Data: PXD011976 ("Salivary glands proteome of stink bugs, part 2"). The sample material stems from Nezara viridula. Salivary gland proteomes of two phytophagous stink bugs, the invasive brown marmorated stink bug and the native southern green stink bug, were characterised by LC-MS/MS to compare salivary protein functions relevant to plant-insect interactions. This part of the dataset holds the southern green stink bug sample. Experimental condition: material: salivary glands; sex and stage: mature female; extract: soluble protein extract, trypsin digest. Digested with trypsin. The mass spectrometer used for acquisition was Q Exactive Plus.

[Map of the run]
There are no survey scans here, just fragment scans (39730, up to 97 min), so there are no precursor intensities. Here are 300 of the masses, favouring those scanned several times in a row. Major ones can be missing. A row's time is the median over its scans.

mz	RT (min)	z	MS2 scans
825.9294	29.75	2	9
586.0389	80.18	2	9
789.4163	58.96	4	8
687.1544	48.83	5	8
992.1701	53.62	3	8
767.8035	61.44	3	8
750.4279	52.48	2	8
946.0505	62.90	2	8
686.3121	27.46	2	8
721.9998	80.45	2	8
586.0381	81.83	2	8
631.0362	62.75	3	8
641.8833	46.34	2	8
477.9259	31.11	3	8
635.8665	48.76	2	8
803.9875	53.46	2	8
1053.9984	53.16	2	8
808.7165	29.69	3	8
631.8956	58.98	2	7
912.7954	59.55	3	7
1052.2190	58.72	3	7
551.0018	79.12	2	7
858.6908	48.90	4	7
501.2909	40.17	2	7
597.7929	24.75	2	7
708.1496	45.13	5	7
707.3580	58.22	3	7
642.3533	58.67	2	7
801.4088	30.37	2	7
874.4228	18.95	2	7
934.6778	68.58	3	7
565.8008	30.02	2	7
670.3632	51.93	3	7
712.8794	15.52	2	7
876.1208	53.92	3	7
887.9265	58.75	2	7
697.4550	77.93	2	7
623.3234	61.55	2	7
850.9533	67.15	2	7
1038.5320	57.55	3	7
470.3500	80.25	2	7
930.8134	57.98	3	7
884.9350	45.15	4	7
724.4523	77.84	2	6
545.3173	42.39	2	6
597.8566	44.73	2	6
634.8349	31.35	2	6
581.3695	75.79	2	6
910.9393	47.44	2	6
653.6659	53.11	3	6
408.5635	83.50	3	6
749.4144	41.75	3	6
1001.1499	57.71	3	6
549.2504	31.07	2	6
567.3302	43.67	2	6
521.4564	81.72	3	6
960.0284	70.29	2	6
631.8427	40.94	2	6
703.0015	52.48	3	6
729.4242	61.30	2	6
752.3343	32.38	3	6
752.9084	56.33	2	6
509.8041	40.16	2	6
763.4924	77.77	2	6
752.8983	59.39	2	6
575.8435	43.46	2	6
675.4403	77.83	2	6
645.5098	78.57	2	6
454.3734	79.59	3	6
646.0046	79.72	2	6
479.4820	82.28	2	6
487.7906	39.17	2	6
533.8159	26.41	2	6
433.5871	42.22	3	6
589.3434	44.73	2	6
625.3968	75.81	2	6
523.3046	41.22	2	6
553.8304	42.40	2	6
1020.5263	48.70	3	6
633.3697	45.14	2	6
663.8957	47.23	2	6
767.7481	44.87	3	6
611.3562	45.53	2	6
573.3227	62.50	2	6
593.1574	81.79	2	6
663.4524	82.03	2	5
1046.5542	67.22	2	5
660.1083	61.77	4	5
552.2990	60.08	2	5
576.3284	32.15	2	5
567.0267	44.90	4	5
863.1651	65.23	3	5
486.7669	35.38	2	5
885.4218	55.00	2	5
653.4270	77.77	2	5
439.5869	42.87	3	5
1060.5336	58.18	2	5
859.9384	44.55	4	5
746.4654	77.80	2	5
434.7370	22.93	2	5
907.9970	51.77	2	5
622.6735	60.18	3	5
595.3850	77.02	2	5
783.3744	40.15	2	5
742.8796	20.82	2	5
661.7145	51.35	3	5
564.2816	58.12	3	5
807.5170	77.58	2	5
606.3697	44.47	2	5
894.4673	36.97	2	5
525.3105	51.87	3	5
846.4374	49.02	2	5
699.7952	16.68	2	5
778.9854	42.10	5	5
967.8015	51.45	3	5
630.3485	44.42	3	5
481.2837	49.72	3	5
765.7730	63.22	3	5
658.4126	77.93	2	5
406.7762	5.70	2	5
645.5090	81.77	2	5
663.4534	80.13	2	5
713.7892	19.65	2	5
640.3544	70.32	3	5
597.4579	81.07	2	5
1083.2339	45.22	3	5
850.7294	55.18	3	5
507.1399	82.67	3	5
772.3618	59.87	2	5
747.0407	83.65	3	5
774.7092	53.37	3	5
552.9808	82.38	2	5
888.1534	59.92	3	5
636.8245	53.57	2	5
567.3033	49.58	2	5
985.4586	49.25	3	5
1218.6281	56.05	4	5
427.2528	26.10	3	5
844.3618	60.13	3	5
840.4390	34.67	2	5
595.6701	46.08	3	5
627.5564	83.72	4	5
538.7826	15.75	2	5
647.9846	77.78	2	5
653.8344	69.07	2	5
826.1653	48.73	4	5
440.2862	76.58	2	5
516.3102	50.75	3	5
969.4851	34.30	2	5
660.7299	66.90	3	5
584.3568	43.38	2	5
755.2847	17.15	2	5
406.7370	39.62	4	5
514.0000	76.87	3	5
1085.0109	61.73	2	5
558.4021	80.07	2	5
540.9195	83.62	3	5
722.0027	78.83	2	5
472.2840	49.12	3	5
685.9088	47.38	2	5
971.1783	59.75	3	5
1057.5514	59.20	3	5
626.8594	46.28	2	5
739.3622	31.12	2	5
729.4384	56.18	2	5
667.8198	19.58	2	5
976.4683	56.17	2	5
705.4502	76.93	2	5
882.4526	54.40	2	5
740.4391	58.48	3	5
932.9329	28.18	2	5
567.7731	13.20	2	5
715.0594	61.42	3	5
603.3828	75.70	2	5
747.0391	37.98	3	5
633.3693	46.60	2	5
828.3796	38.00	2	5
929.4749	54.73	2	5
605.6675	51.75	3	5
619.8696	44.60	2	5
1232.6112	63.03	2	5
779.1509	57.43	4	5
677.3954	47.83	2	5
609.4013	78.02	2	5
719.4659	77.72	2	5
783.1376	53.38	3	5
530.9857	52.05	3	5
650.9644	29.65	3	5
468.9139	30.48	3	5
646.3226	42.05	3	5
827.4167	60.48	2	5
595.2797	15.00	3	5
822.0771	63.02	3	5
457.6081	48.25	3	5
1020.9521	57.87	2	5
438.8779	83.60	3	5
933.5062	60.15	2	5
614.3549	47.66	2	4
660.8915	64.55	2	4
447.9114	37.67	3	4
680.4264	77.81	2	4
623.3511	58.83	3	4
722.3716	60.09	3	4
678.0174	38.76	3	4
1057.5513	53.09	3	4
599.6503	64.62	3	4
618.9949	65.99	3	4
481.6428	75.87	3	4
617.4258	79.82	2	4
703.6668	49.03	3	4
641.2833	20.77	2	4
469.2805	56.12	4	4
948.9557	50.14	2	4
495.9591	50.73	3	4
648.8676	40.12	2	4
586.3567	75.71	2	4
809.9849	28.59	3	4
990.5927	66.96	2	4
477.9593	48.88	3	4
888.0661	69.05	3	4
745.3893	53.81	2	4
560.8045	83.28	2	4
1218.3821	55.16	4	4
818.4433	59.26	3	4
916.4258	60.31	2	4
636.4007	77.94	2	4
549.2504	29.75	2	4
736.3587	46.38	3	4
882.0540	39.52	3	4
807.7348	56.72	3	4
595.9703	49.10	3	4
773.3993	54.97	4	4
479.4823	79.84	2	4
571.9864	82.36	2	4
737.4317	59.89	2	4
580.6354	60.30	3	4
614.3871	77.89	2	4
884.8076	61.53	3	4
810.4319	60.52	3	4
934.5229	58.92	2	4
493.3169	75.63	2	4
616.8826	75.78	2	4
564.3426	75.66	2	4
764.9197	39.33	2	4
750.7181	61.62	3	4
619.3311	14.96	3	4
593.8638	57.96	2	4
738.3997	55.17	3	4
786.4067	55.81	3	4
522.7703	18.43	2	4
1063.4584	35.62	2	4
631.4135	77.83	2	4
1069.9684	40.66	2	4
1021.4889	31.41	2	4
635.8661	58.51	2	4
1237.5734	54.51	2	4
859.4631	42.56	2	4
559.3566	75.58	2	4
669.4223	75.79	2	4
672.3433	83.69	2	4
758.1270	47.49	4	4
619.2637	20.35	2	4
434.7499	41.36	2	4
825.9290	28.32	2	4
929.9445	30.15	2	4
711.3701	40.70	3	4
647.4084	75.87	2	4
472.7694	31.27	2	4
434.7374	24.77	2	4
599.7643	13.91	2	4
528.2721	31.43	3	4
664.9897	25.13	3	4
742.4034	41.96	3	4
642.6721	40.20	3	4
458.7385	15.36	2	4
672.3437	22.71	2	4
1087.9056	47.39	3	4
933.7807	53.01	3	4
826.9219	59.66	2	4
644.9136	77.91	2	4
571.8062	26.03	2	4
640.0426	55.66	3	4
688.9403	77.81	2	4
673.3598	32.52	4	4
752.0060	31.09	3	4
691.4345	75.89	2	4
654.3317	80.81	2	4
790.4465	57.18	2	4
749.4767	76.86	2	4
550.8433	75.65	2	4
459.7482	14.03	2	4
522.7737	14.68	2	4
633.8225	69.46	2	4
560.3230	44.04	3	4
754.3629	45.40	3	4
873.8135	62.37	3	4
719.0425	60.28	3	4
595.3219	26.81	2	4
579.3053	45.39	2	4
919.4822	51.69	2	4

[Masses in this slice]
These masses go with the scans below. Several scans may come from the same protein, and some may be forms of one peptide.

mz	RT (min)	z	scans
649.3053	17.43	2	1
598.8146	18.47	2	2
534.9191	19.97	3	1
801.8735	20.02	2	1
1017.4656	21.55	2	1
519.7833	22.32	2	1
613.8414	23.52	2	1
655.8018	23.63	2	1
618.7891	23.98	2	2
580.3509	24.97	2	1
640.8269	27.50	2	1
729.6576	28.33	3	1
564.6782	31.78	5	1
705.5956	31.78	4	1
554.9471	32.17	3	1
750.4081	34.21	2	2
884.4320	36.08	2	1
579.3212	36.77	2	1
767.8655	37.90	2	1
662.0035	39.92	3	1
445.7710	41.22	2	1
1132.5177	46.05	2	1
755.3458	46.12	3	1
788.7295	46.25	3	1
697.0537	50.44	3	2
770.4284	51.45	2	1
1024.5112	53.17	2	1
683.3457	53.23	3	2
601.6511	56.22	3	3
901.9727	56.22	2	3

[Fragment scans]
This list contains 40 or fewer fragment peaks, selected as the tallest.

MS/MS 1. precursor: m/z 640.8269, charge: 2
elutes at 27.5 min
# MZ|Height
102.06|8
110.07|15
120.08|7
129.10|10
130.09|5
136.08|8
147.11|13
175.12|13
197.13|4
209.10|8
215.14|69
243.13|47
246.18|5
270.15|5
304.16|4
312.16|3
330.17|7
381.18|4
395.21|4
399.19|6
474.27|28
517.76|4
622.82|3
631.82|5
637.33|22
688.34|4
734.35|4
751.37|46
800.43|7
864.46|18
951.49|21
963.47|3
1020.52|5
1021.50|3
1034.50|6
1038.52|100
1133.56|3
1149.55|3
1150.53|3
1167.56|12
Candidates, best first:
#1 LESSLNYGLER, confident, 99%
Source protein: Coatomer subunit beta' (NEZAVI_LOCUS5957, A0A9P0ML86)
Fragment annotation: imm E = 102.06 | imm Y = 136.08 | y1 = 175.12 | a2 = 215.14 | b2 = 243.13 | y2 = 304.16 | b3-H2O = 312.16 | b3 = 330.17 | b4-H2O = 399.19 | y4 = 474.27 | prec-H2O^2 = 631.82 | y5 = 637.33 | y6-NH3 = 734.35 | y6 = 751.37 | y7 = 864.46 | y8 = 951.49 | y9-H2O = 1020.52 | y9-NH3 = 1021.50 | y9 = 1038.52 | y10-H2O = 1149.55 | y10-NH3 = 1150.53 | y10 = 1167.56

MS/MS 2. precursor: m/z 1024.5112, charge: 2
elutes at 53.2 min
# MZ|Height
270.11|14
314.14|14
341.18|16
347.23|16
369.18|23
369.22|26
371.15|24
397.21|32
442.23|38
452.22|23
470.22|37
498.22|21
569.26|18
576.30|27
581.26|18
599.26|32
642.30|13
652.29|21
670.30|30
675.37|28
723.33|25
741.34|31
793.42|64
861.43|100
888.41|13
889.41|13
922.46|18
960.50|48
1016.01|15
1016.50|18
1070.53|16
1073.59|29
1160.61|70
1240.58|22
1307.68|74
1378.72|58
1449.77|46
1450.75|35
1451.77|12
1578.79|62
Candidates, best first:
#1 TPDGVEAAFSLVGEVNDTVK, confident, 99%
Source protein: Coatomer subunit beta' (NEZAVI_LOCUS5957, A0A9P0ML86)
Fragment annotation: internal PDG = 270.11 | b3 = 314.14 | y3 = 347.23 | internal PDGV = 369.18 | b4 = 371.15 | a5 = 442.23 | b5-H2O = 452.22 | b5 = 470.22 | internal PDGVE = 498.22 | internal PDGVEA = 569.26 | y5 = 576.30 | b6-H2O = 581.26 | b6 = 599.26 | a7 = 642.30 | b7-H2O = 652.29 | b7 = 670.30 | y6 = 675.37 | b8-H2O = 723.33 | b8 = 741.34 | y8 = 861.43 | b9 = 888.41 | b9 iso1 = 889.41 | y9 = 960.50 | prec-NH3^2 = 1016.01 | b11-H2O = 1070.53 | y10 = 1073.59 | y11 = 1160.61 | y12 = 1307.68 | y13 = 1378.72 | y14 = 1449.77 | y15 = 1578.79

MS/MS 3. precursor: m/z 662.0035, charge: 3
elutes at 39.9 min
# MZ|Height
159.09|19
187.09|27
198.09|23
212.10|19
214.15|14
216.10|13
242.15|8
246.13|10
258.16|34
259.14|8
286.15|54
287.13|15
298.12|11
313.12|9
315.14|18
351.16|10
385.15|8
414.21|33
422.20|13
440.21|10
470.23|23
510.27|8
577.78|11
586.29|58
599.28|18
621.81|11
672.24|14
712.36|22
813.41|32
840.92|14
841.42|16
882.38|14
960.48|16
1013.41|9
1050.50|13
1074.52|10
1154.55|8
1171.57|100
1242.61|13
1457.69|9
Candidates, best first:
#1 VWQLGSAAPNFTLEGHEK, confident, 99%
Source protein: Coatomer subunit beta' (NEZAVI_LOCUS5957, A0A9P0ML86)
Fragment annotation: imm W = 159.09 | internal GSA-H2O = 198.09 | internal PN = 212.10 | internal QL-CO = 214.15 | internal GSA = 216.10 | internal QL = 242.15 | a2 = 258.16 | b2 = 286.15 | internal WQ = 315.14 | b3 = 414.21 | y4 = 470.23 | b4-NH3 = 510.27 | y10-NH3^2 = 577.78 | y10^2 = 586.29 | y5 = 599.28 | y11^2 = 621.81 | y6 = 712.36 | y16-H2O^2 = 840.92 | y16-NH3^2 = 841.42 | y8 = 960.48 | y9 = 1074.52 | b11-NH3 = 1154.55 | y11 = 1242.61 | y14 = 1457.69

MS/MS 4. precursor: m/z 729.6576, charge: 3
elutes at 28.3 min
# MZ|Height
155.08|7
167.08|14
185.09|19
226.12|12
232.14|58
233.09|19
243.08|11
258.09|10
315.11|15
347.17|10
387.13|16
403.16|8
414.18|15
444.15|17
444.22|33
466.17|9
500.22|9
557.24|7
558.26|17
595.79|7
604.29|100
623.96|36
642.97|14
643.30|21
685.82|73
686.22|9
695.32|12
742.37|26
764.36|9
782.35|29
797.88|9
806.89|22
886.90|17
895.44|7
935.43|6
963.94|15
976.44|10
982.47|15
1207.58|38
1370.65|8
Candidates, best first:
#1 EMGPC[Carbamidomethyl]EIYPQSISHNPN[Deamidated]GR, confident, 99%
Source protein: Coatomer subunit beta' (NEZAVI_LOCUS5957, A0A9P0ML86)
Fragment annotation: internal GP = 155.08 | internal PQ = 226.12 | y2 = 232.14 | a2 = 233.09 | b2-H2O = 243.08 | internal PC[Carbamidomethyl] = 258.09 | internal GPC[Carbamidomethyl] = 315.11 | y3 = 347.17 | internal PC[Carbamidomethyl]E = 387.13 | internal C[Carbamidomethyl]EI = 403.16 | internal GPC[Carbamidomethyl]E = 444.15 | y4 = 444.22 | internal PC[Carbamidomethyl]EI = 500.22 | y5 = 558.26 | y11^2 = 604.29 | y16^3 = 623.96 | y17^3 = 642.97 | y17^3 iso1 = 643.30 | y12^2 = 685.82 | b6-H2O = 686.22 | y6 = 695.32 | y13^2 = 742.37 | y7 = 782.35 | y14-H2O^2 = 797.88 | y14^2 = 806.89 | y15^2 = 886.90 | y8 = 895.44 | y16^2 = 935.43 | y17^2 = 963.94 | y9 = 982.47 | y11 = 1207.58 | y12 = 1370.65

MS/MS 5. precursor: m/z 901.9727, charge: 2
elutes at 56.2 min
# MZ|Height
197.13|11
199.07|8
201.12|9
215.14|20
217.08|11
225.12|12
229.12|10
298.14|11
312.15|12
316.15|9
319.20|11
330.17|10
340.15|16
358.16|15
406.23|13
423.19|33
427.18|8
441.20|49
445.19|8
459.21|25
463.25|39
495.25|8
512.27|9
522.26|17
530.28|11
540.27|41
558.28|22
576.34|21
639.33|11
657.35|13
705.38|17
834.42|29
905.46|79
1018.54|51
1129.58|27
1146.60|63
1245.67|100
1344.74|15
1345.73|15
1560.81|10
Candidates, best first:
#1 ELDTVVQLAEEIGSTAK, confident, 99%
Source protein: Coatomer subunit beta' (NEZAVI_LOCUS5957, A0A9P0ML86)
Fragment annotation: internal DT-H2O = 199.07 | y2-NH3 = 201.12 | a2 = 215.14 | internal DT = 217.08 | b2-H2O = 225.12 | internal LD = 229.12 | internal DTV-H2O = 298.14 | internal DTV = 316.15 | y3 = 319.20 | a3 = 330.17 | b3-H2O = 340.15 | b3 = 358.16 | y4 = 406.23 | b4-H2O = 441.20 | b4 = 459.21 | y5 = 463.25 | a5 = 530.28 | b5-H2O = 540.27 | b5 = 558.28 | y6 = 576.34 | b6-H2O = 639.33 | b6 = 657.35 | y7 = 705.38 | y8 = 834.42 | y9 = 905.46 | y10 = 1018.54 | y11-NH3 = 1129.58 | y11 = 1146.60 | y12 = 1245.67 | y13 = 1344.74 | y15 = 1560.81

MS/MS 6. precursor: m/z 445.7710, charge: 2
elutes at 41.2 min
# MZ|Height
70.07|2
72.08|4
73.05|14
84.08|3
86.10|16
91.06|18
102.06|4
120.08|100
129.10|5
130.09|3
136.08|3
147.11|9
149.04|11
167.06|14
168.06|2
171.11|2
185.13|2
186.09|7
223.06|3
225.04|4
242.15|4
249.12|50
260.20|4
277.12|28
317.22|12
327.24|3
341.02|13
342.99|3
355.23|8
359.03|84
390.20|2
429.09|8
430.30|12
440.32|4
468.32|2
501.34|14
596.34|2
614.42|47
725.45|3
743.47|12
Candidates, best first:
#1 FELALGLK, confident, 99%
Source protein: Coatomer subunit beta' (NEZAVI_LOCUS5957, A0A9P0ML86)
Fragment annotation: imm K-NH3 = 84.08 | imm L/I = 86.10 | imm E = 102.06 | imm F = 120.08 | y1-H2O = 129.10 | y1-NH3 = 130.09 | y1 = 147.11 | internal LG = 171.11 | internal LA = 185.13 | internal ALG = 242.15 | a2 = 249.12 | y2 = 260.20 | b2 = 277.12 | y3 = 317.22 | internal LALG = 355.23 | b3 = 390.20 | y4 = 430.30 | y5 = 501.34 | y6 = 614.42 | y7-H2O = 725.45 | y7 = 743.47

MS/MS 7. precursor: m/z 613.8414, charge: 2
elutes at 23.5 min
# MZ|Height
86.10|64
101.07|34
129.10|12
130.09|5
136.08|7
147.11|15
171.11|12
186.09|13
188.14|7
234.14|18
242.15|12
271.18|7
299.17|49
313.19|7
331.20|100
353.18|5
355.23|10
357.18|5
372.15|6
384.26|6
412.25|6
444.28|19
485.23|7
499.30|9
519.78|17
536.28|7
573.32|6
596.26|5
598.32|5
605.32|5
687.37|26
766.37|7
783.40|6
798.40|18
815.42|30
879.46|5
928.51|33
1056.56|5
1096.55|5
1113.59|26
Candidates, best first:
#1 IGQLQNELPSK, confident, 99%
Source protein: E1 ubiquitin-activating enzyme (NEZAVI_LOCUS12455, A0A9P0MUI2)
Fragment annotation: imm L/I = 86.10 | imm Q = 101.07 | y1-H2O = 129.10 | y1-NH3 = 130.09 | y1 = 147.11 | b2 = 171.11 | internal GQ = 186.09 | y2 = 234.14 | internal QL = 242.15 | a3 = 271.18 | b3 = 299.17 | y3-H2O = 313.19 | y3 = 331.20 | internal NEL = 357.18 | internal QNE = 372.15 | a4 = 384.26 | b4 = 412.25 | y4 = 444.28 | internal LQNE = 485.23 | y9-H2O^2 = 519.78 | y5 = 573.32 | y6 = 687.37 | b7-NH3 = 766.37 | b7 = 783.40 | y7-NH3 = 798.40 | y7 = 815.42 | b8-NH3 = 879.46 | y8 = 928.51 | y9 = 1056.56 | y10-NH3 = 1096.55 | y10 = 1113.59

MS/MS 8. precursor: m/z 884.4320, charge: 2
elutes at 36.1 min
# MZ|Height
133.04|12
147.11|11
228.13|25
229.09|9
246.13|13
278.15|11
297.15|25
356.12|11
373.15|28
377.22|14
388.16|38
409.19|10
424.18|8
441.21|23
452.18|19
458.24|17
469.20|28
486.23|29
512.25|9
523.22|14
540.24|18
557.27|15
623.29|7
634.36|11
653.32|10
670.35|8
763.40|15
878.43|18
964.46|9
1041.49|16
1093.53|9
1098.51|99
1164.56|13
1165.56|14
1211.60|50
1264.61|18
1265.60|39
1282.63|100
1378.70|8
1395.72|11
Candidates, best first:
#1 GSNNIALGYDEGSIMVK, confident, 99%
Source protein: Coatomer subunit beta' (NEZAVI_LOCUS5957, A0A9P0ML86)
Fragment annotation: y1 = 147.11 | internal NI = 228.13 | internal NN = 229.09 | b4-NH3 = 356.12 | b4 = 373.15 | y3 = 377.22 | a5 = 458.24 | b5-NH3 = 469.20 | b5 = 486.23 | y9-H2O^2 = 512.25 | b6-NH3 = 540.24 | b6 = 557.27 | y6 = 634.36 | b7-NH3 = 653.32 | b7 = 670.35 | y7 = 763.40 | y8 = 878.43 | y9 = 1041.49 | y10 = 1098.51 | y11 = 1211.60 | y12-NH3 = 1265.60 | y12 = 1282.63 | y13-NH3 = 1378.70 | y13 = 1395.72

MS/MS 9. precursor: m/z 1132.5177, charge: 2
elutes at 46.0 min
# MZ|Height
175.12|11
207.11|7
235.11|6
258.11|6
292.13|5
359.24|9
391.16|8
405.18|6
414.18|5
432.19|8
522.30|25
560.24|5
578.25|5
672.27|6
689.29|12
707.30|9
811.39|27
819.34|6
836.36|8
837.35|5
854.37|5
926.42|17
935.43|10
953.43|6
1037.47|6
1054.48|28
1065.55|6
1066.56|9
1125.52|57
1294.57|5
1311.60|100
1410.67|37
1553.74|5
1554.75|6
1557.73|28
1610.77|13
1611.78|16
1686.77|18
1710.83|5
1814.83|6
Candidates, best first:
#1 SFGSAQEFVWAQDSSDYAIR, confident, 99%
Source protein: Coatomer subunit beta' (NEZAVI_LOCUS5957, A0A9P0ML86)
Fragment annotation: y1 = 175.12 | a2 = 207.11 | b2 = 235.11 | internal QE = 258.11 | b3 = 292.13 | y3 = 359.24 | internal QEF = 405.18 | b5-H2O = 432.19 | y4 = 522.30 | b6-H2O = 560.24 | b6 = 578.25 | b7-H2O = 689.29 | b7 = 707.30 | y7 = 811.39 | b8-H2O = 836.36 | b8 = 854.37 | y8 = 926.42 | b9-H2O = 935.43 | b9 = 953.43 | y9 = 1054.48 | y10 = 1125.52 | y11-NH3 = 1294.57 | y11 = 1311.60 | y12 = 1410.67 | y13 = 1557.73 | y14 = 1686.77 | y15 = 1814.83

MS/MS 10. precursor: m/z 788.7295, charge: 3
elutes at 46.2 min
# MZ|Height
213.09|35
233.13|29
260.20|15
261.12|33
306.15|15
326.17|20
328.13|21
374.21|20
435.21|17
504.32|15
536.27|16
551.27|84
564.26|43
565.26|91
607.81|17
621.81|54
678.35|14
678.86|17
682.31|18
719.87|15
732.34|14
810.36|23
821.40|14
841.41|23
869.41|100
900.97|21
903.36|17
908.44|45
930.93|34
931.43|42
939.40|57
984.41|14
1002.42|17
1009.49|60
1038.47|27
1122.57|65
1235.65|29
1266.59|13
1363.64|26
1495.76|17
Candidates, best first:
#1 C[Pyro-carbamidomethyl]IAVHPAHPYILTSSDDMLIK, leaning, 70%
#2 something unlisted, doubtful, 30%
Source protein: Coatomer subunit beta' (NEZAVI_LOCUS5957, A0A9P0ML86), if the peptide is right
Fragment annotation: internal PY-CO = 233.13 | y2 = 260.20 | internal PY = 261.12 | internal HPA = 306.15 | b3 = 328.13 | internal PYI = 374.21 | b8^2 = 435.21 | y4 = 504.32 | a5 = 536.27 | b5 = 564.26 | b10^2 = 565.26 | b11^2 = 621.81 | b12^2 = 678.35 | b13-H2O^2 = 719.87 | b7 = 732.34 | y7 = 821.40 | a8 = 841.41 | b8 = 869.41 | y16^2 = 900.97 | y8 = 908.44 | b17^2 = 930.93 | b17^2 iso1 = 931.43 | y9 = 1009.49 | y10 = 1122.57 | y11 = 1235.65 | y13 = 1495.76

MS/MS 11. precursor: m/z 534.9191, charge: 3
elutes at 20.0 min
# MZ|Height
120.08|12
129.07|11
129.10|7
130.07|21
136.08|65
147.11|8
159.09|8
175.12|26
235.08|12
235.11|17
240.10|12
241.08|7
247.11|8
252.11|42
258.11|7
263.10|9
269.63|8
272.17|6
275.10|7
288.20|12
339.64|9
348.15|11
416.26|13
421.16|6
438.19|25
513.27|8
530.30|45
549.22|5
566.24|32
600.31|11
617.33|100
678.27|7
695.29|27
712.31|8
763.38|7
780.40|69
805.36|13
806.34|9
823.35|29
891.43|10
Candidates, best first:
#1 NHWQEQYSNQIR, confident, 99%
Source protein: E1 ubiquitin-activating enzyme (NEZAVI_LOCUS12455, A0A9P0MUI2)
Fragment annotation: imm Y = 136.08 | imm W = 159.09 | y1 = 175.12 | b2-NH3 = 235.08 | internal QE-H2O = 240.10 | b2 = 252.11 | internal QE = 258.11 | y2 = 288.20 | b5-NH3^2 = 339.64 | b5^2 = 348.15 | y3 = 416.26 | b3-NH3 = 421.16 | b3 = 438.19 | y4-NH3 = 513.27 | y4 = 530.30 | b4-NH3 = 549.22 | b4 = 566.24 | y5-NH3 = 600.31 | y5 = 617.33 | b5-NH3 = 678.27 | b5 = 695.29 | y6 = 780.40 | b6 = 823.35 | y7-NH3 = 891.43

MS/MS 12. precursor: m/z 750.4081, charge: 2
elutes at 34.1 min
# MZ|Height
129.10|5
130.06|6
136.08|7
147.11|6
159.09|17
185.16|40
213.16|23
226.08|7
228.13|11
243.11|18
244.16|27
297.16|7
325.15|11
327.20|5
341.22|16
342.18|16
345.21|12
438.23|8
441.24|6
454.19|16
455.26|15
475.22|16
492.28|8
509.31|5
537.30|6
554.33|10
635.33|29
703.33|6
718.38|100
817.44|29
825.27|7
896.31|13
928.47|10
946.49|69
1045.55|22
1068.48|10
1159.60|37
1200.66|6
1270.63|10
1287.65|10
Candidates, best first:
#1 IVQNVEVPEFTPK, confident, 99%
Source protein: E1 ubiquitin-activating enzyme (NEZAVI_LOCUS12455, A0A9P0MUI2)
Fragment annotation: y1-H2O = 129.10 | y1 = 147.11 | a2 = 185.16 | b2 = 213.16 | internal VQ = 228.13 | internal QN = 243.11 | y2 = 244.16 | y3-H2O = 327.20 | b3 = 341.22 | internal VQN = 342.18 | y3 = 345.21 | b4-NH3 = 438.23 | internal VQNV = 441.24 | b4 = 455.26 | internal PEFT = 475.22 | y4 = 492.28 | b5-NH3 = 537.30 | b5 = 554.33 | y11-H2O^2 = 635.33 | y6 = 718.38 | y7 = 817.44 | y8-H2O = 928.47 | y8 = 946.49 | y9 = 1045.55 | y10 = 1159.60 | y11-NH3 = 1270.63 | y11 = 1287.65

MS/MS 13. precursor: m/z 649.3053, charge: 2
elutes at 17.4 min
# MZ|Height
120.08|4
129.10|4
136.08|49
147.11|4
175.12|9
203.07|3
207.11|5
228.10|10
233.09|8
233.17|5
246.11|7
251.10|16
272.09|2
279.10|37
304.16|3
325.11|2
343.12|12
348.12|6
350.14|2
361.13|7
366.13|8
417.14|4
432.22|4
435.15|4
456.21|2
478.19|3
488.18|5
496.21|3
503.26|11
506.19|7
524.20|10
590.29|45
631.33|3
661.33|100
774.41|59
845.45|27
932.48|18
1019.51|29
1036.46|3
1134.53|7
Candidates, best first:
#1 YDSSAIASAQER, confident, 99%
Source protein: Coatomer subunit beta' (NEZAVI_LOCUS5957, A0A9P0ML86)
Fragment annotation: imm Y = 136.08 | y1 = 175.12 | internal DS = 203.07 | internal SSA-H2O = 228.10 | internal SSA = 246.11 | a2 = 251.10 | b2 = 279.10 | y2 = 304.16 | b3-H2O = 348.12 | internal DSSA = 361.13 | b3 = 366.13 | y3 = 432.22 | b4-H2O = 435.15 | a5 = 496.21 | y4 = 503.26 | b5-H2O = 506.19 | b5 = 524.20 | y5 = 590.29 | y6 = 661.33 | y7 = 774.41 | y8 = 845.45 | y9 = 932.48 | y10 = 1019.51 | y11 = 1134.53

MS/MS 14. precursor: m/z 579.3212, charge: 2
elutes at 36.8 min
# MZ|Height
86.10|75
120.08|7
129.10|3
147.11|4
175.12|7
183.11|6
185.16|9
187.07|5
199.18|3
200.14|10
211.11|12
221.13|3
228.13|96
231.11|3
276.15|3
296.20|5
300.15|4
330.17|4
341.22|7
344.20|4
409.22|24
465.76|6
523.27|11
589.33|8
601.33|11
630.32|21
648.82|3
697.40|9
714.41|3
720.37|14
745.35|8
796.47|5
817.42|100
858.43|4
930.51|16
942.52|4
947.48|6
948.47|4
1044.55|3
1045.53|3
Candidates, best first:
#1 LNLPMSEVVR, confident, 99%
Source protein: E1 ubiquitin-activating enzyme (NEZAVI_LOCUS12455, A0A9P0MUI2)
Fragment annotation: imm L/I = 86.10 | y1 = 175.12 | a2 = 200.14 | b2-NH3 = 211.11 | b2 = 228.13 | b3 = 341.22 | y7^2 = 409.22 | y8^2 = 465.76 | y5 = 589.33 | y6 = 720.37 | y7 = 817.42 | y8 = 930.51 | y9 = 1044.55

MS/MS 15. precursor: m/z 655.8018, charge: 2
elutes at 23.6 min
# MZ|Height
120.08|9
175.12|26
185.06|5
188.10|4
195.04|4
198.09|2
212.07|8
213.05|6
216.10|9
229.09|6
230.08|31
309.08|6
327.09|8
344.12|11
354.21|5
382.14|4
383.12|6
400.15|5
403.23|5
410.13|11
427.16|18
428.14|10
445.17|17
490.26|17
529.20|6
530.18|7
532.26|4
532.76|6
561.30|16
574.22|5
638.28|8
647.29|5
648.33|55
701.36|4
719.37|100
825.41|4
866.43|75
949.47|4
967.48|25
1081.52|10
Candidates, best first:
#1 DNNTFASASLDR, confident, 99%
Source protein: Coatomer subunit beta' (NEZAVI_LOCUS5957, A0A9P0ML86)
Fragment annotation: imm F = 120.08 | y1 = 175.12 | internal NT-CO = 188.10 | internal NT-H2O = 198.09 | b2-H2O = 212.07 | b2-NH3 = 213.05 | internal NT = 216.10 | internal NN = 229.09 | b2 = 230.08 | b3-NH3 = 327.09 | b3 = 344.12 | y3 = 403.23 | b4-H2O = 427.16 | b4-NH3 = 428.14 | b4 = 445.17 | y4 = 490.26 | y10-H2O^2 = 532.26 | y10-NH3^2 = 532.76 | y5 = 561.30 | b5-H2O = 574.22 | prec-NH3^2 = 647.29 | y6 = 648.33 | y7-H2O = 701.36 | y7 = 719.37 | y8 = 866.43 | y9-H2O = 949.47 | y9 = 967.48 | y10 = 1081.52

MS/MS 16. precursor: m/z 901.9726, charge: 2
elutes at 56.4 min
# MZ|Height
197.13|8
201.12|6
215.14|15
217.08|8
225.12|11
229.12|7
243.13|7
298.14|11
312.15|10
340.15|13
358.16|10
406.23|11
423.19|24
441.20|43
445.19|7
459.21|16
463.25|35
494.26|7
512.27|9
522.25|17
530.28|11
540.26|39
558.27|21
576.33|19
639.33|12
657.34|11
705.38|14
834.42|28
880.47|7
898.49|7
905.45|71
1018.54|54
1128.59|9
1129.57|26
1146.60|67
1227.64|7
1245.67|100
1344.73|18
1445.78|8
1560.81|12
The same precursor as scan 5 and at about the same time. The peaks in common include scan 5's y7, y8, y9, y10, y11, y12, y13 and y15.
Candidates, best first:
#1 ELDTVVQLAEEIGSTAK, confident, 99%
Source protein: Coatomer subunit beta' (NEZAVI_LOCUS5957, A0A9P0ML86)
Fragment annotation: y2-NH3 = 201.12 | a2 = 215.14 | internal DT = 217.08 | b2-H2O = 225.12 | internal LD = 229.12 | b2 = 243.13 | b3-H2O = 340.15 | b3 = 358.16 | y4 = 406.23 | b4-H2O = 441.20 | b4 = 459.21 | y5 = 463.25 | a5 = 530.28 | b5-H2O = 540.26 | b5 = 558.27 | y6 = 576.33 | b6-H2O = 639.33 | b6 = 657.34 | y7 = 705.38 | y8 = 834.42 | b8-H2O = 880.47 | b8 = 898.49 | y9 = 905.45 | y10 = 1018.54 | y11-H2O = 1128.59 | y11-NH3 = 1129.57 | y11 = 1146.60 | y12 = 1245.67 | y13 = 1344.73 | y14 = 1445.78 | y15 = 1560.81

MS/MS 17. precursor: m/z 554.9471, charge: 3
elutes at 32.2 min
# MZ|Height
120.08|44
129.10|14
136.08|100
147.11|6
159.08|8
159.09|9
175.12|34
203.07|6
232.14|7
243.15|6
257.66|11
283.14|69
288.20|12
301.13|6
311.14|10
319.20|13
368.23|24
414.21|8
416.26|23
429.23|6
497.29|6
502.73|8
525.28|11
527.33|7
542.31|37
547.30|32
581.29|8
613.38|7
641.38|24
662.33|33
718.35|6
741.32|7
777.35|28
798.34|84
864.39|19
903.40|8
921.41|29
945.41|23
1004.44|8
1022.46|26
Candidates, best first:
#1 KNWIVTGSDDMQIR, confident, 99%
Source protein: Coatomer subunit beta' (NEZAVI_LOCUS5957, A0A9P0ML86)
Fragment annotation: internal TG = 159.08 | imm W = 159.09 | y1 = 175.12 | internal SD = 203.07 | b2 = 243.15 | y2 = 288.20 | internal NW = 301.13 | internal NWI = 414.21 | y3 = 416.26 | b3 = 429.23 | y9-H2O^2 = 502.73 | b4-NH3 = 525.28 | b4 = 542.31 | y4 = 547.30 | a5 = 613.38 | b5 = 641.38 | y5 = 662.33 | y6 = 777.35 | y7 = 864.39 | y8-H2O = 903.40 | y8 = 921.41 | y9-H2O = 1004.44 | y9 = 1022.46

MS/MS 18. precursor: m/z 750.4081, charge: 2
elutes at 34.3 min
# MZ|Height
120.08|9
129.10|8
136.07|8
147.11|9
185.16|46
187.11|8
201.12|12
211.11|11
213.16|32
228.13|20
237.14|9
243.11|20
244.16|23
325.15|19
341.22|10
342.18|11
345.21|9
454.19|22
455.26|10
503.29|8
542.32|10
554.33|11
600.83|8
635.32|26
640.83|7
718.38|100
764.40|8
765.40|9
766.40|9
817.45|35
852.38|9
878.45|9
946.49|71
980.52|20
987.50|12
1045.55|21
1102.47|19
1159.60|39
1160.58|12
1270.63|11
The same precursor as scan 12 and at about the same time. Shared peaks include scan 12's y1, y2, y3, y6, y7, y8, y9 and y10.
Candidates, best first:
#1 IVQNVEVPEFTPK, confident, 99%
Source protein: E1 ubiquitin-activating enzyme (NEZAVI_LOCUS12455, A0A9P0MUI2)
Fragment annotation: imm F = 120.08 | y1-H2O = 129.10 | y1 = 147.11 | a2 = 185.16 | b2 = 213.16 | internal VQ = 228.13 | internal QN = 243.11 | y2 = 244.16 | b3 = 341.22 | internal VQN = 342.18 | y3 = 345.21 | b4 = 455.26 | b5 = 554.33 | y11-H2O^2 = 635.32 | y6 = 718.38 | b7-NH3 = 765.40 | y7 = 817.45 | y8 = 946.49 | y9 = 1045.55 | y10 = 1159.60 | y11-NH3 = 1270.63

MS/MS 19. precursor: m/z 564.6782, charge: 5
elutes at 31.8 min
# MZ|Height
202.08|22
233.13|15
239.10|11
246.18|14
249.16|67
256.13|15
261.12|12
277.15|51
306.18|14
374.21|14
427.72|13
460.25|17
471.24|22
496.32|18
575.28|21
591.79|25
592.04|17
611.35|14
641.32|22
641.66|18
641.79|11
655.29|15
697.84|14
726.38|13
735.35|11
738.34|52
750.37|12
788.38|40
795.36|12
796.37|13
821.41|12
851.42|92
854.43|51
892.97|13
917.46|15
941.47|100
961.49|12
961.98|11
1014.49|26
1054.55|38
Candidates, best first:
#1 GVNSVDYYHGGDKPYLISGADDHLVK, fairly confident, 90%
Source protein: Coatomer subunit beta' (NEZAVI_LOCUS5957, A0A9P0ML86)
Fragment annotation: y2 = 246.18 | y5^2 = 306.18 | internal PYL = 374.21 | y8^2 = 427.72 | y9^2 = 471.24 | y4 = 496.32 | y5 = 611.35 | y6 = 726.38 | y21^3 = 788.38 | y22^3 = 821.41 | y8 = 854.43 | y17^2 = 892.97 | y9 = 941.47 | y18^2 = 961.49 | y10 = 1054.55

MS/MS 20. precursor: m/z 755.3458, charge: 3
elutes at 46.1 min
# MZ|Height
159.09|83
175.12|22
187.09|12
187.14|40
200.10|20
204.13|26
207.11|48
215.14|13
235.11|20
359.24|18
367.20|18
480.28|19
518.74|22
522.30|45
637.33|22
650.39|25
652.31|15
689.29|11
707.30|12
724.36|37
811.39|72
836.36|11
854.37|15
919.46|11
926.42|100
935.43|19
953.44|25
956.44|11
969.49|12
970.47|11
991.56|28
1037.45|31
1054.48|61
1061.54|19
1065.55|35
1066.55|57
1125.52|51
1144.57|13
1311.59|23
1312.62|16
The same neutral mass as scan 9, in a different charge state and at about the same time. The peaks in common include scan 9's y1, y3, y4, y7, y8, y9, y10 and y11.
Candidates, best first:
#1 SFGSAQEFVWAQDSSDYAIR, confident, 99%
Source protein: Coatomer subunit beta' (NEZAVI_LOCUS5957, A0A9P0ML86)
Fragment annotation: imm W = 159.09 | y1 = 175.12 | internal AQ = 200.10 | a2 = 207.11 | b2 = 235.11 | y3 = 359.24 | y9-H2O^2 = 518.74 | y4 = 522.30 | y5 = 637.33 | b7-H2O = 689.29 | b7 = 707.30 | y6 = 724.36 | y7 = 811.39 | b8-H2O = 836.36 | b8 = 854.37 | y8 = 926.42 | b9-H2O = 935.43 | b9 = 953.44 | y9-NH3 = 1037.45 | y9 = 1054.48 | y10 = 1125.52 | y11 = 1311.59

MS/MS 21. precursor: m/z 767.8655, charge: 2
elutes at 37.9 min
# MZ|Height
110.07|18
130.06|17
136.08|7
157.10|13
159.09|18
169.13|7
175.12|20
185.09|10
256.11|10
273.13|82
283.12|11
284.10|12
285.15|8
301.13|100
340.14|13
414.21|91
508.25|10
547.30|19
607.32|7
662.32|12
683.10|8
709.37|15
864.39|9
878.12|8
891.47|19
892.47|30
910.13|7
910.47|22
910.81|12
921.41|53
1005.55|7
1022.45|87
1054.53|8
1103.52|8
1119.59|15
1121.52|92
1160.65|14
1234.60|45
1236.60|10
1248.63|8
Against scan 17, this peptide measures about 128.10 Da lighter. Shared peaks include that scan's y1, y4, y5, y7, y8 and y9. Moved by the same mass: that scan's b3 to 301.13 (b2 here), b4 to 414.21 (b3 here).
Candidates, best first:
#1 NWIVTGSDDMQIR, fairly confident, 90%
Source protein: Coatomer subunit beta' (NEZAVI_LOCUS5957, A0A9P0ML86)
Fragment annotation: imm W = 159.09 | y1 = 175.12 | a2 = 273.13 | b2-H2O = 283.12 | b2-NH3 = 284.10 | b2 = 301.13 | b3 = 414.21 | y4 = 547.30 | y5 = 662.32 | y7 = 864.39 | y8 = 921.41 | y9 = 1022.45 | y10-H2O = 1103.52 | y10 = 1121.52 | y11 = 1234.60

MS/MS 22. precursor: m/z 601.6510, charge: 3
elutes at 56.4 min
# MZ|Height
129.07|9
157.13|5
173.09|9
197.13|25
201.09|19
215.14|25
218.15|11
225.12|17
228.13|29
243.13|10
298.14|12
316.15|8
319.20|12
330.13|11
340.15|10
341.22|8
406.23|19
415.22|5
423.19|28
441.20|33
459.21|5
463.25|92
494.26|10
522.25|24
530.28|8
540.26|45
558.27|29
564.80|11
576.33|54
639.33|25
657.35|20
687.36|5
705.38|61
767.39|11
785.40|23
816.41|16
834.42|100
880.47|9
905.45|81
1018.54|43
Same neutral mass as scan 5, in a different charge state and at about the same time. Shared peaks include scan 5's y3, y4, y5, y6, y7, y8, y9 and y10.
Candidates, best first:
#1 ELDTVVQLAEEIGSTAK, confident, 99%
Source protein: Coatomer subunit beta' (NEZAVI_LOCUS5957, A0A9P0ML86)
Fragment annotation: internal TA = 173.09 | internal AE = 201.09 | a2 = 215.14 | y2 = 218.15 | b2-H2O = 225.12 | internal VQ = 228.13 | b2 = 243.13 | internal DTV-H2O = 298.14 | internal DTV = 316.15 | y3 = 319.20 | internal AEE = 330.13 | b3-H2O = 340.15 | internal VQL = 341.22 | y4 = 406.23 | internal DTVV = 415.22 | b4-H2O = 441.20 | b4 = 459.21 | y5 = 463.25 | a5 = 530.28 | b5-H2O = 540.26 | b5 = 558.27 | y11-H2O^2 = 564.80 | y6 = 576.33 | b6-H2O = 639.33 | b6 = 657.35 | y7-H2O = 687.36 | y7 = 705.38 | b7-H2O = 767.39 | b7 = 785.40 | y8-H2O = 816.41 | y8 = 834.42 | b8-H2O = 880.47 | y9 = 905.45 | y10 = 1018.54

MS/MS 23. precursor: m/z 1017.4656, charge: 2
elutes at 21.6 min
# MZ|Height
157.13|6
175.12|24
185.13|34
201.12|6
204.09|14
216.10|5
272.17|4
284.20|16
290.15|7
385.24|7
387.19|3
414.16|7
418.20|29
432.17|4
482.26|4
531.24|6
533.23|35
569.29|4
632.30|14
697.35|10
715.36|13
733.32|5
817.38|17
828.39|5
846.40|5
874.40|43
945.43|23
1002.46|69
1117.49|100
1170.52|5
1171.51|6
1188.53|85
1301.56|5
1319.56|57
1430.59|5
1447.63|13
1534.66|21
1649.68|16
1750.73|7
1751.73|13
Candidates, best first:
#1 IAVTDSQMAN[Deamidated]GAGGQVDQDR, confident, 99%
Source protein: E1 ubiquitin-activating enzyme (NEZAVI_LOCUS12455, A0A9P0MUI2)
Fragment annotation: a2 = 157.13 | y1 = 175.12 | b2 = 185.13 | internal VT = 201.12 | internal SQ = 216.10 | b3 = 284.20 | y2 = 290.15 | b4 = 385.24 | internal AVTD = 387.19 | y3 = 418.20 | internal TDSQ = 432.17 | b5-H2O = 482.26 | y4 = 533.23 | b6-H2O = 569.29 | y5 = 632.30 | b7-H2O = 697.35 | b7 = 715.36 | y7 = 817.38 | b8-H2O = 828.39 | b8 = 846.40 | y8 = 874.40 | y9 = 945.43 | y10 = 1002.46 | y11 = 1117.49 | y12-H2O = 1170.52 | y12 = 1188.53 | y13-H2O = 1301.56 | y13 = 1319.56 | y14-NH3 = 1430.59 | y14 = 1447.63 | y15 = 1534.66 | y16 = 1649.68 | y17 = 1750.73 | y17 iso1 = 1751.73

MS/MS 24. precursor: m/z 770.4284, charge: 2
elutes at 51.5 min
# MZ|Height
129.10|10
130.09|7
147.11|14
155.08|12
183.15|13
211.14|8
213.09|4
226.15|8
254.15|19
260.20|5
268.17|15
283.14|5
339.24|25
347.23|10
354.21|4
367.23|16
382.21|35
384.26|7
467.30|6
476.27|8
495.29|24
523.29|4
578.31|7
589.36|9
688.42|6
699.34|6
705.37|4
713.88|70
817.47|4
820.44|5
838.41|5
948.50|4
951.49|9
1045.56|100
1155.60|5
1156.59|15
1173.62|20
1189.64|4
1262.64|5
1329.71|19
Candidates, best first:
#1 LPGVQPMEVLESIK, confident, 99%
Source protein: E1 ubiquitin-activating enzyme (NEZAVI_LOCUS12455, A0A9P0MUI2)
Fragment annotation: y1-H2O = 129.10 | y1-NH3 = 130.09 | y1 = 147.11 | internal PG = 155.08 | a2 = 183.15 | b2 = 211.14 | internal PGV = 254.15 | y2 = 260.20 | b3 = 268.17 | a4 = 339.24 | y3 = 347.23 | b4 = 367.23 | internal PGVQ = 382.21 | y4 = 476.27 | b5 = 495.29 | y9^2 = 523.29 | y10-H2O^2 = 578.31 | y5 = 589.36 | y6 = 688.42 | internal PMEVLE = 699.34 | b7-H2O = 705.37 | y13^2 = 713.88 | y7 = 817.47 | y8 = 948.50 | b9 = 951.49 | y9 = 1045.56 | y10-H2O = 1155.60 | y10-NH3 = 1156.59 | y10 = 1173.62 | b12-H2O = 1262.64 | y12 = 1329.71

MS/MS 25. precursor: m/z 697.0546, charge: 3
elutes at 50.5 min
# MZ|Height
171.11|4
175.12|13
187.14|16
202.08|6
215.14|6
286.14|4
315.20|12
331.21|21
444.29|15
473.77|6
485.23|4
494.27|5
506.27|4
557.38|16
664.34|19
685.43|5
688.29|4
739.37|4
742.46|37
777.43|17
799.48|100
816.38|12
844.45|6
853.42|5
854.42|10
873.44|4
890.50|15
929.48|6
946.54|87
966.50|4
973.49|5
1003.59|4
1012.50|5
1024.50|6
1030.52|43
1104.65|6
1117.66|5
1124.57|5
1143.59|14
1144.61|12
Candidates, best first:
#1 TLKPEFGAEGIFGGQLLGVR, confident, 99%
Source protein: Coatomer subunit beta' (NEZAVI_LOCUS5957, A0A9P0ML86)
Fragment annotation: internal GI = 171.11 | y1 = 175.12 | a2 = 187.14 | b2 = 215.14 | y3 = 331.21 | y4 = 444.29 | y9^2 = 473.77 | y5 = 557.38 | y6 = 685.43 | y7 = 742.46 | y8 = 799.48 | b8 = 844.45 | y18-NH3^2 = 929.48 | y9 = 946.54 | b9 = 973.49 | b10-H2O = 1012.50 | b10 = 1030.52 | b11 = 1143.59

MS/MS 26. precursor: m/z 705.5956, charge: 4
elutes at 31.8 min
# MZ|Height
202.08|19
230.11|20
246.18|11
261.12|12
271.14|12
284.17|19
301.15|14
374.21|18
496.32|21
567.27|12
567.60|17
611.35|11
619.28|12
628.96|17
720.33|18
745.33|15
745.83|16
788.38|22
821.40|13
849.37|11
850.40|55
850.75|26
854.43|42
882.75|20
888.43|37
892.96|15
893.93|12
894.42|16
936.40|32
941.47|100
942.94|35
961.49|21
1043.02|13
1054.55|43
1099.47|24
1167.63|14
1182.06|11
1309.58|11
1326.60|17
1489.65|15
Same neutral mass as scan 19, at another charge and at about the same time. The peaks in common include scan 19's y5, y8, y9, y10, y17^2, y18^2, y21^3 and y22^3.
Candidates, best first:
#1 GVNSVDYYHGGDKPYLISGADDHLVK, confident, 99%
Source protein: Coatomer subunit beta' (NEZAVI_LOCUS5957, A0A9P0ML86)
Fragment annotation: internal NS = 202.08 | y2 = 246.18 | internal PY = 261.12 | b3 = 271.14 | internal VNS = 301.15 | internal PYL = 374.21 | y4 = 496.32 | y5 = 611.35 | b14^2 = 745.33 | b14^2 iso1 = 745.83 | y21^3 = 788.38 | y22^3 = 821.40 | y23^3 = 850.40 | y8 = 854.43 | y24^3 = 888.43 | y17^2 = 892.96 | y9 = 941.47 | y18^2 = 961.49 | y19^2 = 1043.02 | y10 = 1054.55 | y11 = 1167.63 | y21^2 = 1182.06 | b14 = 1489.65

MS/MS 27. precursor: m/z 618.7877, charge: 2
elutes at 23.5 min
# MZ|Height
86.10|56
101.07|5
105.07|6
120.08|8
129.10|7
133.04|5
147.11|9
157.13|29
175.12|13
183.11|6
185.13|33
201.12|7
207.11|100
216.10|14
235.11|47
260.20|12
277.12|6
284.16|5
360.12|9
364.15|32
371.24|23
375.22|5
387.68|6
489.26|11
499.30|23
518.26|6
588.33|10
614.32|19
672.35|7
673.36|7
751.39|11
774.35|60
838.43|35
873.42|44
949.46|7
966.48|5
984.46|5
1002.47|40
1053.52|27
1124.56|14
Candidates, best first:
#1 SFEVC[Carbamidomethyl]DQPVR, confident, 99%
Source protein: Coatomer subunit beta' (NEZAVI_LOCUS5957, A0A9P0ML86)
Fragment annotation: imm Q = 101.07 | imm F = 120.08 | imm C(cam) = 133.04 | y1 = 175.12 | a2 = 207.11 | b2 = 235.11 | internal FE = 277.12 | b3 = 364.15 | y3 = 371.24 | y6^2 = 387.68 | y4 = 499.30 | y5 = 614.32 | y6 = 774.35 | y7 = 873.42 | y8-H2O = 984.46 | y8 = 1002.47
Further peaks fit a co-eluting peptide: IASQSYVNDLK (2+, m/z 619.33): y1 = 147.11 | b2 = 185.13 | y2 = 260.20 | y3 = 375.22 | y4 = 489.26 | y5 = 588.33 | y6 = 751.39 | y7 = 838.43 | y9 = 1053.52 | y10 = 1124.56

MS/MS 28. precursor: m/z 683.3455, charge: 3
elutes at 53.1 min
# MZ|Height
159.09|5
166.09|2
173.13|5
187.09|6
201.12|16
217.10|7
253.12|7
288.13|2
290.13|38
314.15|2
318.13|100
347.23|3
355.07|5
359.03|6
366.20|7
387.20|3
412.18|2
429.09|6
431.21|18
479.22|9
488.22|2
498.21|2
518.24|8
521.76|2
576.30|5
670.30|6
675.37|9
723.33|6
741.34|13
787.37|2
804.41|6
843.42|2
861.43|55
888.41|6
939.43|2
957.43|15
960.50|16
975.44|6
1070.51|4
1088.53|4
Same neutral mass as scan 2, at another charge and at about the same time. Shared peaks include that scan's b7, b8, b9, y3, y5, y6, y8 and y9.
Candidates, best first:
#1 TPDGVEAAFSLVGEVNDTVK, confident, 99%
Source protein: Coatomer subunit beta' (NEZAVI_LOCUS5957, A0A9P0ML86)
Fragment annotation: y3 = 347.23 | y5 = 576.30 | b7 = 670.30 | y6 = 675.37 | b8-H2O = 723.33 | b8 = 741.34 | y7 = 804.41 | y8-H2O = 843.42 | y8 = 861.43 | b9 = 888.41 | b10-H2O = 957.43 | y9 = 960.50 | b10 = 975.44 | b11-H2O = 1070.51 | b11 = 1088.53

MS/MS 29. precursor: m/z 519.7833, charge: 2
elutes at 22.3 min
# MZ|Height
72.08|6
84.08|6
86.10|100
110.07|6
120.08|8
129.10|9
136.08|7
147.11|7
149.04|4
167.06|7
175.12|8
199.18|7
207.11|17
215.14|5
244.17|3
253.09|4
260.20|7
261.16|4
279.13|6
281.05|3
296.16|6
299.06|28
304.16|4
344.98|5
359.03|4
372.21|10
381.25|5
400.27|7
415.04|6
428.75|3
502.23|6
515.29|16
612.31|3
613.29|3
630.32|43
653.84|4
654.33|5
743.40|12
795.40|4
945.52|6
Candidates, best first:
#1 [Gln->pyro-Glu]-QALIDDRPK, confident, 99%
Source protein: E1 ubiquitin-activating enzyme (NEZAVI_LOCUS12455, A0A9P0MUI2)
Fragment annotation: imm K-NH3 = 84.08 | imm L/I = 86.10 | y1-H2O = 129.10 | y1 = 147.11 | y2 = 244.17 | b3-NH3 = 279.13 | b3 = 296.16 | y6^2 = 372.21 | y3 = 400.27 | y7^2 = 428.75 | y4 = 515.29 | y5-H2O = 612.31 | y5-NH3 = 613.29 | y5 = 630.32 | y6 = 743.40 | b7 = 795.40

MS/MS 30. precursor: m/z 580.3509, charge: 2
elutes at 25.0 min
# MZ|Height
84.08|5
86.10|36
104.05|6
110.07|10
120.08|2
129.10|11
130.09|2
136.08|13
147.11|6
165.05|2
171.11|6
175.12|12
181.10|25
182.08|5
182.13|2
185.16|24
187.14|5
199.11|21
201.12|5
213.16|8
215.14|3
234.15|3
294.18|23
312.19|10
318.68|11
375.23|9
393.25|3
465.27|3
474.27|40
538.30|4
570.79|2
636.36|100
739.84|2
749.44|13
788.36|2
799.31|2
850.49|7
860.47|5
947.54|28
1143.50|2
Candidates, best first:
#1 VLPTIPVQHR, confident, 99%
Source protein: Coatomer subunit beta' (NEZAVI_LOCUS5957, A0A9P0ML86)
Fragment annotation: imm L/I = 86.10 | imm H = 110.07 | internal PT-CO = 171.11 | y1 = 175.12 | internal PT-H2O = 181.10 | a2 = 185.16 | internal TI-CO = 187.14 | internal PT = 199.11 | b2 = 213.16 | internal TI = 215.14 | internal LPT-H2O = 294.18 | internal LPT = 312.19 | y5^2 = 318.68 | y6^2 = 375.23 | b4-H2O = 393.25 | y8-H2O^2 = 465.27 | y8^2 = 474.27 | y5 = 636.36 | y6 = 749.44 | y7 = 850.49 | y8 = 947.54

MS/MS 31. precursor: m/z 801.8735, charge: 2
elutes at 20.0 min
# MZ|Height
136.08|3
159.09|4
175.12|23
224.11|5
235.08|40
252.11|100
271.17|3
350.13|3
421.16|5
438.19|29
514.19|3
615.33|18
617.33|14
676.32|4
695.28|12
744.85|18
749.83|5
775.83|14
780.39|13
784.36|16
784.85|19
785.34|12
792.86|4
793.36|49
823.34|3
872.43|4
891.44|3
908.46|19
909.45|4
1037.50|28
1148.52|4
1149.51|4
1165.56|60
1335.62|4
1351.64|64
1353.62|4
The same neutral mass as scan 11, at another charge and at about the same time. Recurring here: scan 11's b2, b3, b5, b6, y1, y5 and y6.
Candidates, best first:
#1 NHWQEQYSNQIR, confident, 99%
Source protein: E1 ubiquitin-activating enzyme (NEZAVI_LOCUS12455, A0A9P0MUI2)
Fragment annotation: imm Y = 136.08 | imm W = 159.09 | y1 = 175.12 | a2 = 224.11 | b2-NH3 = 235.08 | b2 = 252.11 | y2-NH3 = 271.17 | b3-NH3 = 421.16 | b3 = 438.19 | y5 = 617.33 | y10^2 = 676.32 | b5 = 695.28 | y11^2 = 744.85 | y6 = 780.39 | prec-H2O^2 = 792.86 | prec-NH3^2 = 793.36 | b6 = 823.34 | y7-NH3 = 891.44 | y7 = 908.46 | y8 = 1037.50 | y9-NH3 = 1148.52 | y9 = 1165.56 | y10 = 1351.64

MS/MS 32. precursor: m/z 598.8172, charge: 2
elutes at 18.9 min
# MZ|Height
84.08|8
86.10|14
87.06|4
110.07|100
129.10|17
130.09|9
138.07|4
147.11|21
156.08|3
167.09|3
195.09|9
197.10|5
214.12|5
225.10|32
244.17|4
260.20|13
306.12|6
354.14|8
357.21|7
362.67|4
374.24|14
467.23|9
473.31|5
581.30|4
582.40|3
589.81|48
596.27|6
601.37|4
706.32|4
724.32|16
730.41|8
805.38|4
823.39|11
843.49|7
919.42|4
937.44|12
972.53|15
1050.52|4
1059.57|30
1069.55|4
Candidates, best first:
#1 HSEIEQVNLK, confident, 99%
Source protein: Coatomer subunit beta' (NEZAVI_LOCUS5957, A0A9P0ML86)
Fragment annotation: imm K-NH3 = 84.08 | imm L/I = 86.10 | imm N = 87.06 | imm H = 110.07 | y1-H2O = 129.10 | y1-NH3 = 130.09 | y1 = 147.11 | a2 = 197.10 | internal VN = 214.12 | b2 = 225.10 | y2 = 260.20 | b3 = 354.14 | y3-NH3 = 357.21 | b6^2 = 362.67 | y3 = 374.24 | b4 = 467.23 | y4 = 473.31 | prec-H2O^2 = 589.81 | b5 = 596.27 | y5 = 601.37 | b6-H2O = 706.32 | b6 = 724.32 | y6 = 730.41 | b7-H2O = 805.38 | b7 = 823.39 | y7 = 843.49 | b8-H2O = 919.42 | b8 = 937.44 | y8 = 972.53 | b9 = 1050.52 | y9 = 1059.57

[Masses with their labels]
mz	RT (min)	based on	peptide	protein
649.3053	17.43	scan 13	YDSSAIASAQER	Coatomer subunit beta' (A0A9P0ML86)
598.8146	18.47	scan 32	HSEIEQVNLK	Coatomer subunit beta' (A0A9P0ML86)
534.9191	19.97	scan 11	NHWQEQYSNQIR	E1 ubiquitin-activating enzyme (A0A9P0MUI2)
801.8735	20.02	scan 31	NHWQEQYSNQIR	E1 ubiquitin-activating enzyme (A0A9P0MUI2)
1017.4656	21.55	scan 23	IAVTDSQMAN[Deamidated]GAGGQVDQDR	E1 ubiquitin-activating enzyme (A0A9P0MUI2)
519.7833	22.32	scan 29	[Gln->pyro-Glu]-QALIDDRPK	E1 ubiquitin-activating enzyme (A0A9P0MUI2)
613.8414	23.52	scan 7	IGQLQNELPSK	E1 ubiquitin-activating enzyme (A0A9P0MUI2)
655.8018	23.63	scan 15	DNNTFASASLDR	Coatomer subunit beta' (A0A9P0ML86)
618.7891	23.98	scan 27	SFEVC[Carbamidomethyl]DQPVR	Coatomer subunit beta' (A0A9P0ML86)
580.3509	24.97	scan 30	VLPTIPVQHR	Coatomer subunit beta' (A0A9P0ML86)
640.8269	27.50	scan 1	LESSLNYGLER	Coatomer subunit beta' (A0A9P0ML86)
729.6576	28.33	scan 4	EMGPC[Carbamidomethyl]EIYPQSISHNPN[Deamidated]GR	Coatomer subunit beta' (A0A9P0ML86)
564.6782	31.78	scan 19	GVNSVDYYHGGDKPYLISGADDHLVK	Coatomer subunit beta' (A0A9P0ML86)
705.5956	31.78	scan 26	GVNSVDYYHGGDKPYLISGADDHLVK	Coatomer subunit beta' (A0A9P0ML86)
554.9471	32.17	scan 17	KNWIVTGSDDMQIR	Coatomer subunit beta' (A0A9P0ML86)
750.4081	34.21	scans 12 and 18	IVQNVEVPEFTPK	E1 ubiquitin-activating enzyme (A0A9P0MUI2)
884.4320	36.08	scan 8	GSNNIALGYDEGSIMVK	Coatomer subunit beta' (A0A9P0ML86)
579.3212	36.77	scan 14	LNLPMSEVVR	E1 ubiquitin-activating enzyme (A0A9P0MUI2)
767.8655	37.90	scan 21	NWIVTGSDDMQIR	Coatomer subunit beta' (A0A9P0ML86)
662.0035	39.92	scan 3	VWQLGSAAPNFTLEGHEK	Coatomer subunit beta' (A0A9P0ML86)
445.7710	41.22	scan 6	FELALGLK	Coatomer subunit beta' (A0A9P0ML86)
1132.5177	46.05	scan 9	SFGSAQEFVWAQDSSDYAIR	Coatomer subunit beta' (A0A9P0ML86)
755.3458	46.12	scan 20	SFGSAQEFVWAQDSSDYAIR	Coatomer subunit beta' (A0A9P0ML86)
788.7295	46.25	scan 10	C[Pyro-carbamidomethyl]IAVHPAHPYILTSSDDMLIK (uncertain)	Coatomer subunit beta' (A0A9P0ML86), if the peptide is right
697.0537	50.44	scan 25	TLKPEFGAEGIFGGQLLGVR	Coatomer subunit beta' (A0A9P0ML86)
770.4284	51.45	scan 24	LPGVQPMEVLESIK	E1 ubiquitin-activating enzyme (A0A9P0MUI2)
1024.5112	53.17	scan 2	TPDGVEAAFSLVGEVNDTVK	Coatomer subunit beta' (A0A9P0ML86)
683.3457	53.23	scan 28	TPDGVEAAFSLVGEVNDTVK	Coatomer subunit beta' (A0A9P0ML86)
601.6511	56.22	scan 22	ELDTVVQLAEEIGSTAK	Coatomer subunit beta' (A0A9P0ML86)
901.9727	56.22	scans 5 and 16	ELDTVVQLAEEIGSTAK	Coatomer subunit beta' (A0A9P0ML86)

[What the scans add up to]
- Scans 1, 2, 3, 4, 5, 6, 8, 9, 13, 15, 16, 17, 19, 20, 21, 22, 25, 26, 27, 28, 30 and 32: 17 peptides of Coatomer subunit beta' (NEZAVI_LOCUS5957, A0A9P0ML86). These scans cover residues 52-61, 69-82, 154-165, 169-212, 263-273, 282-298, 320-329, 347-365, 387-406, 423-442, 490-521, 605-614 and 641-665 of its 916 residues. Scan 10 may belong here too.
- Scans 7, 11, 12, 14, 18, 23, 24, 29 and 31: 7 peptides of E1 ubiquitin-activating enzyme (NEZAVI_LOCUS12455, A0A9P0MUI2). These scans cover residues 673-695, 706-717, 784-796, 801-831 and 1000-1009 of its 1047 residues.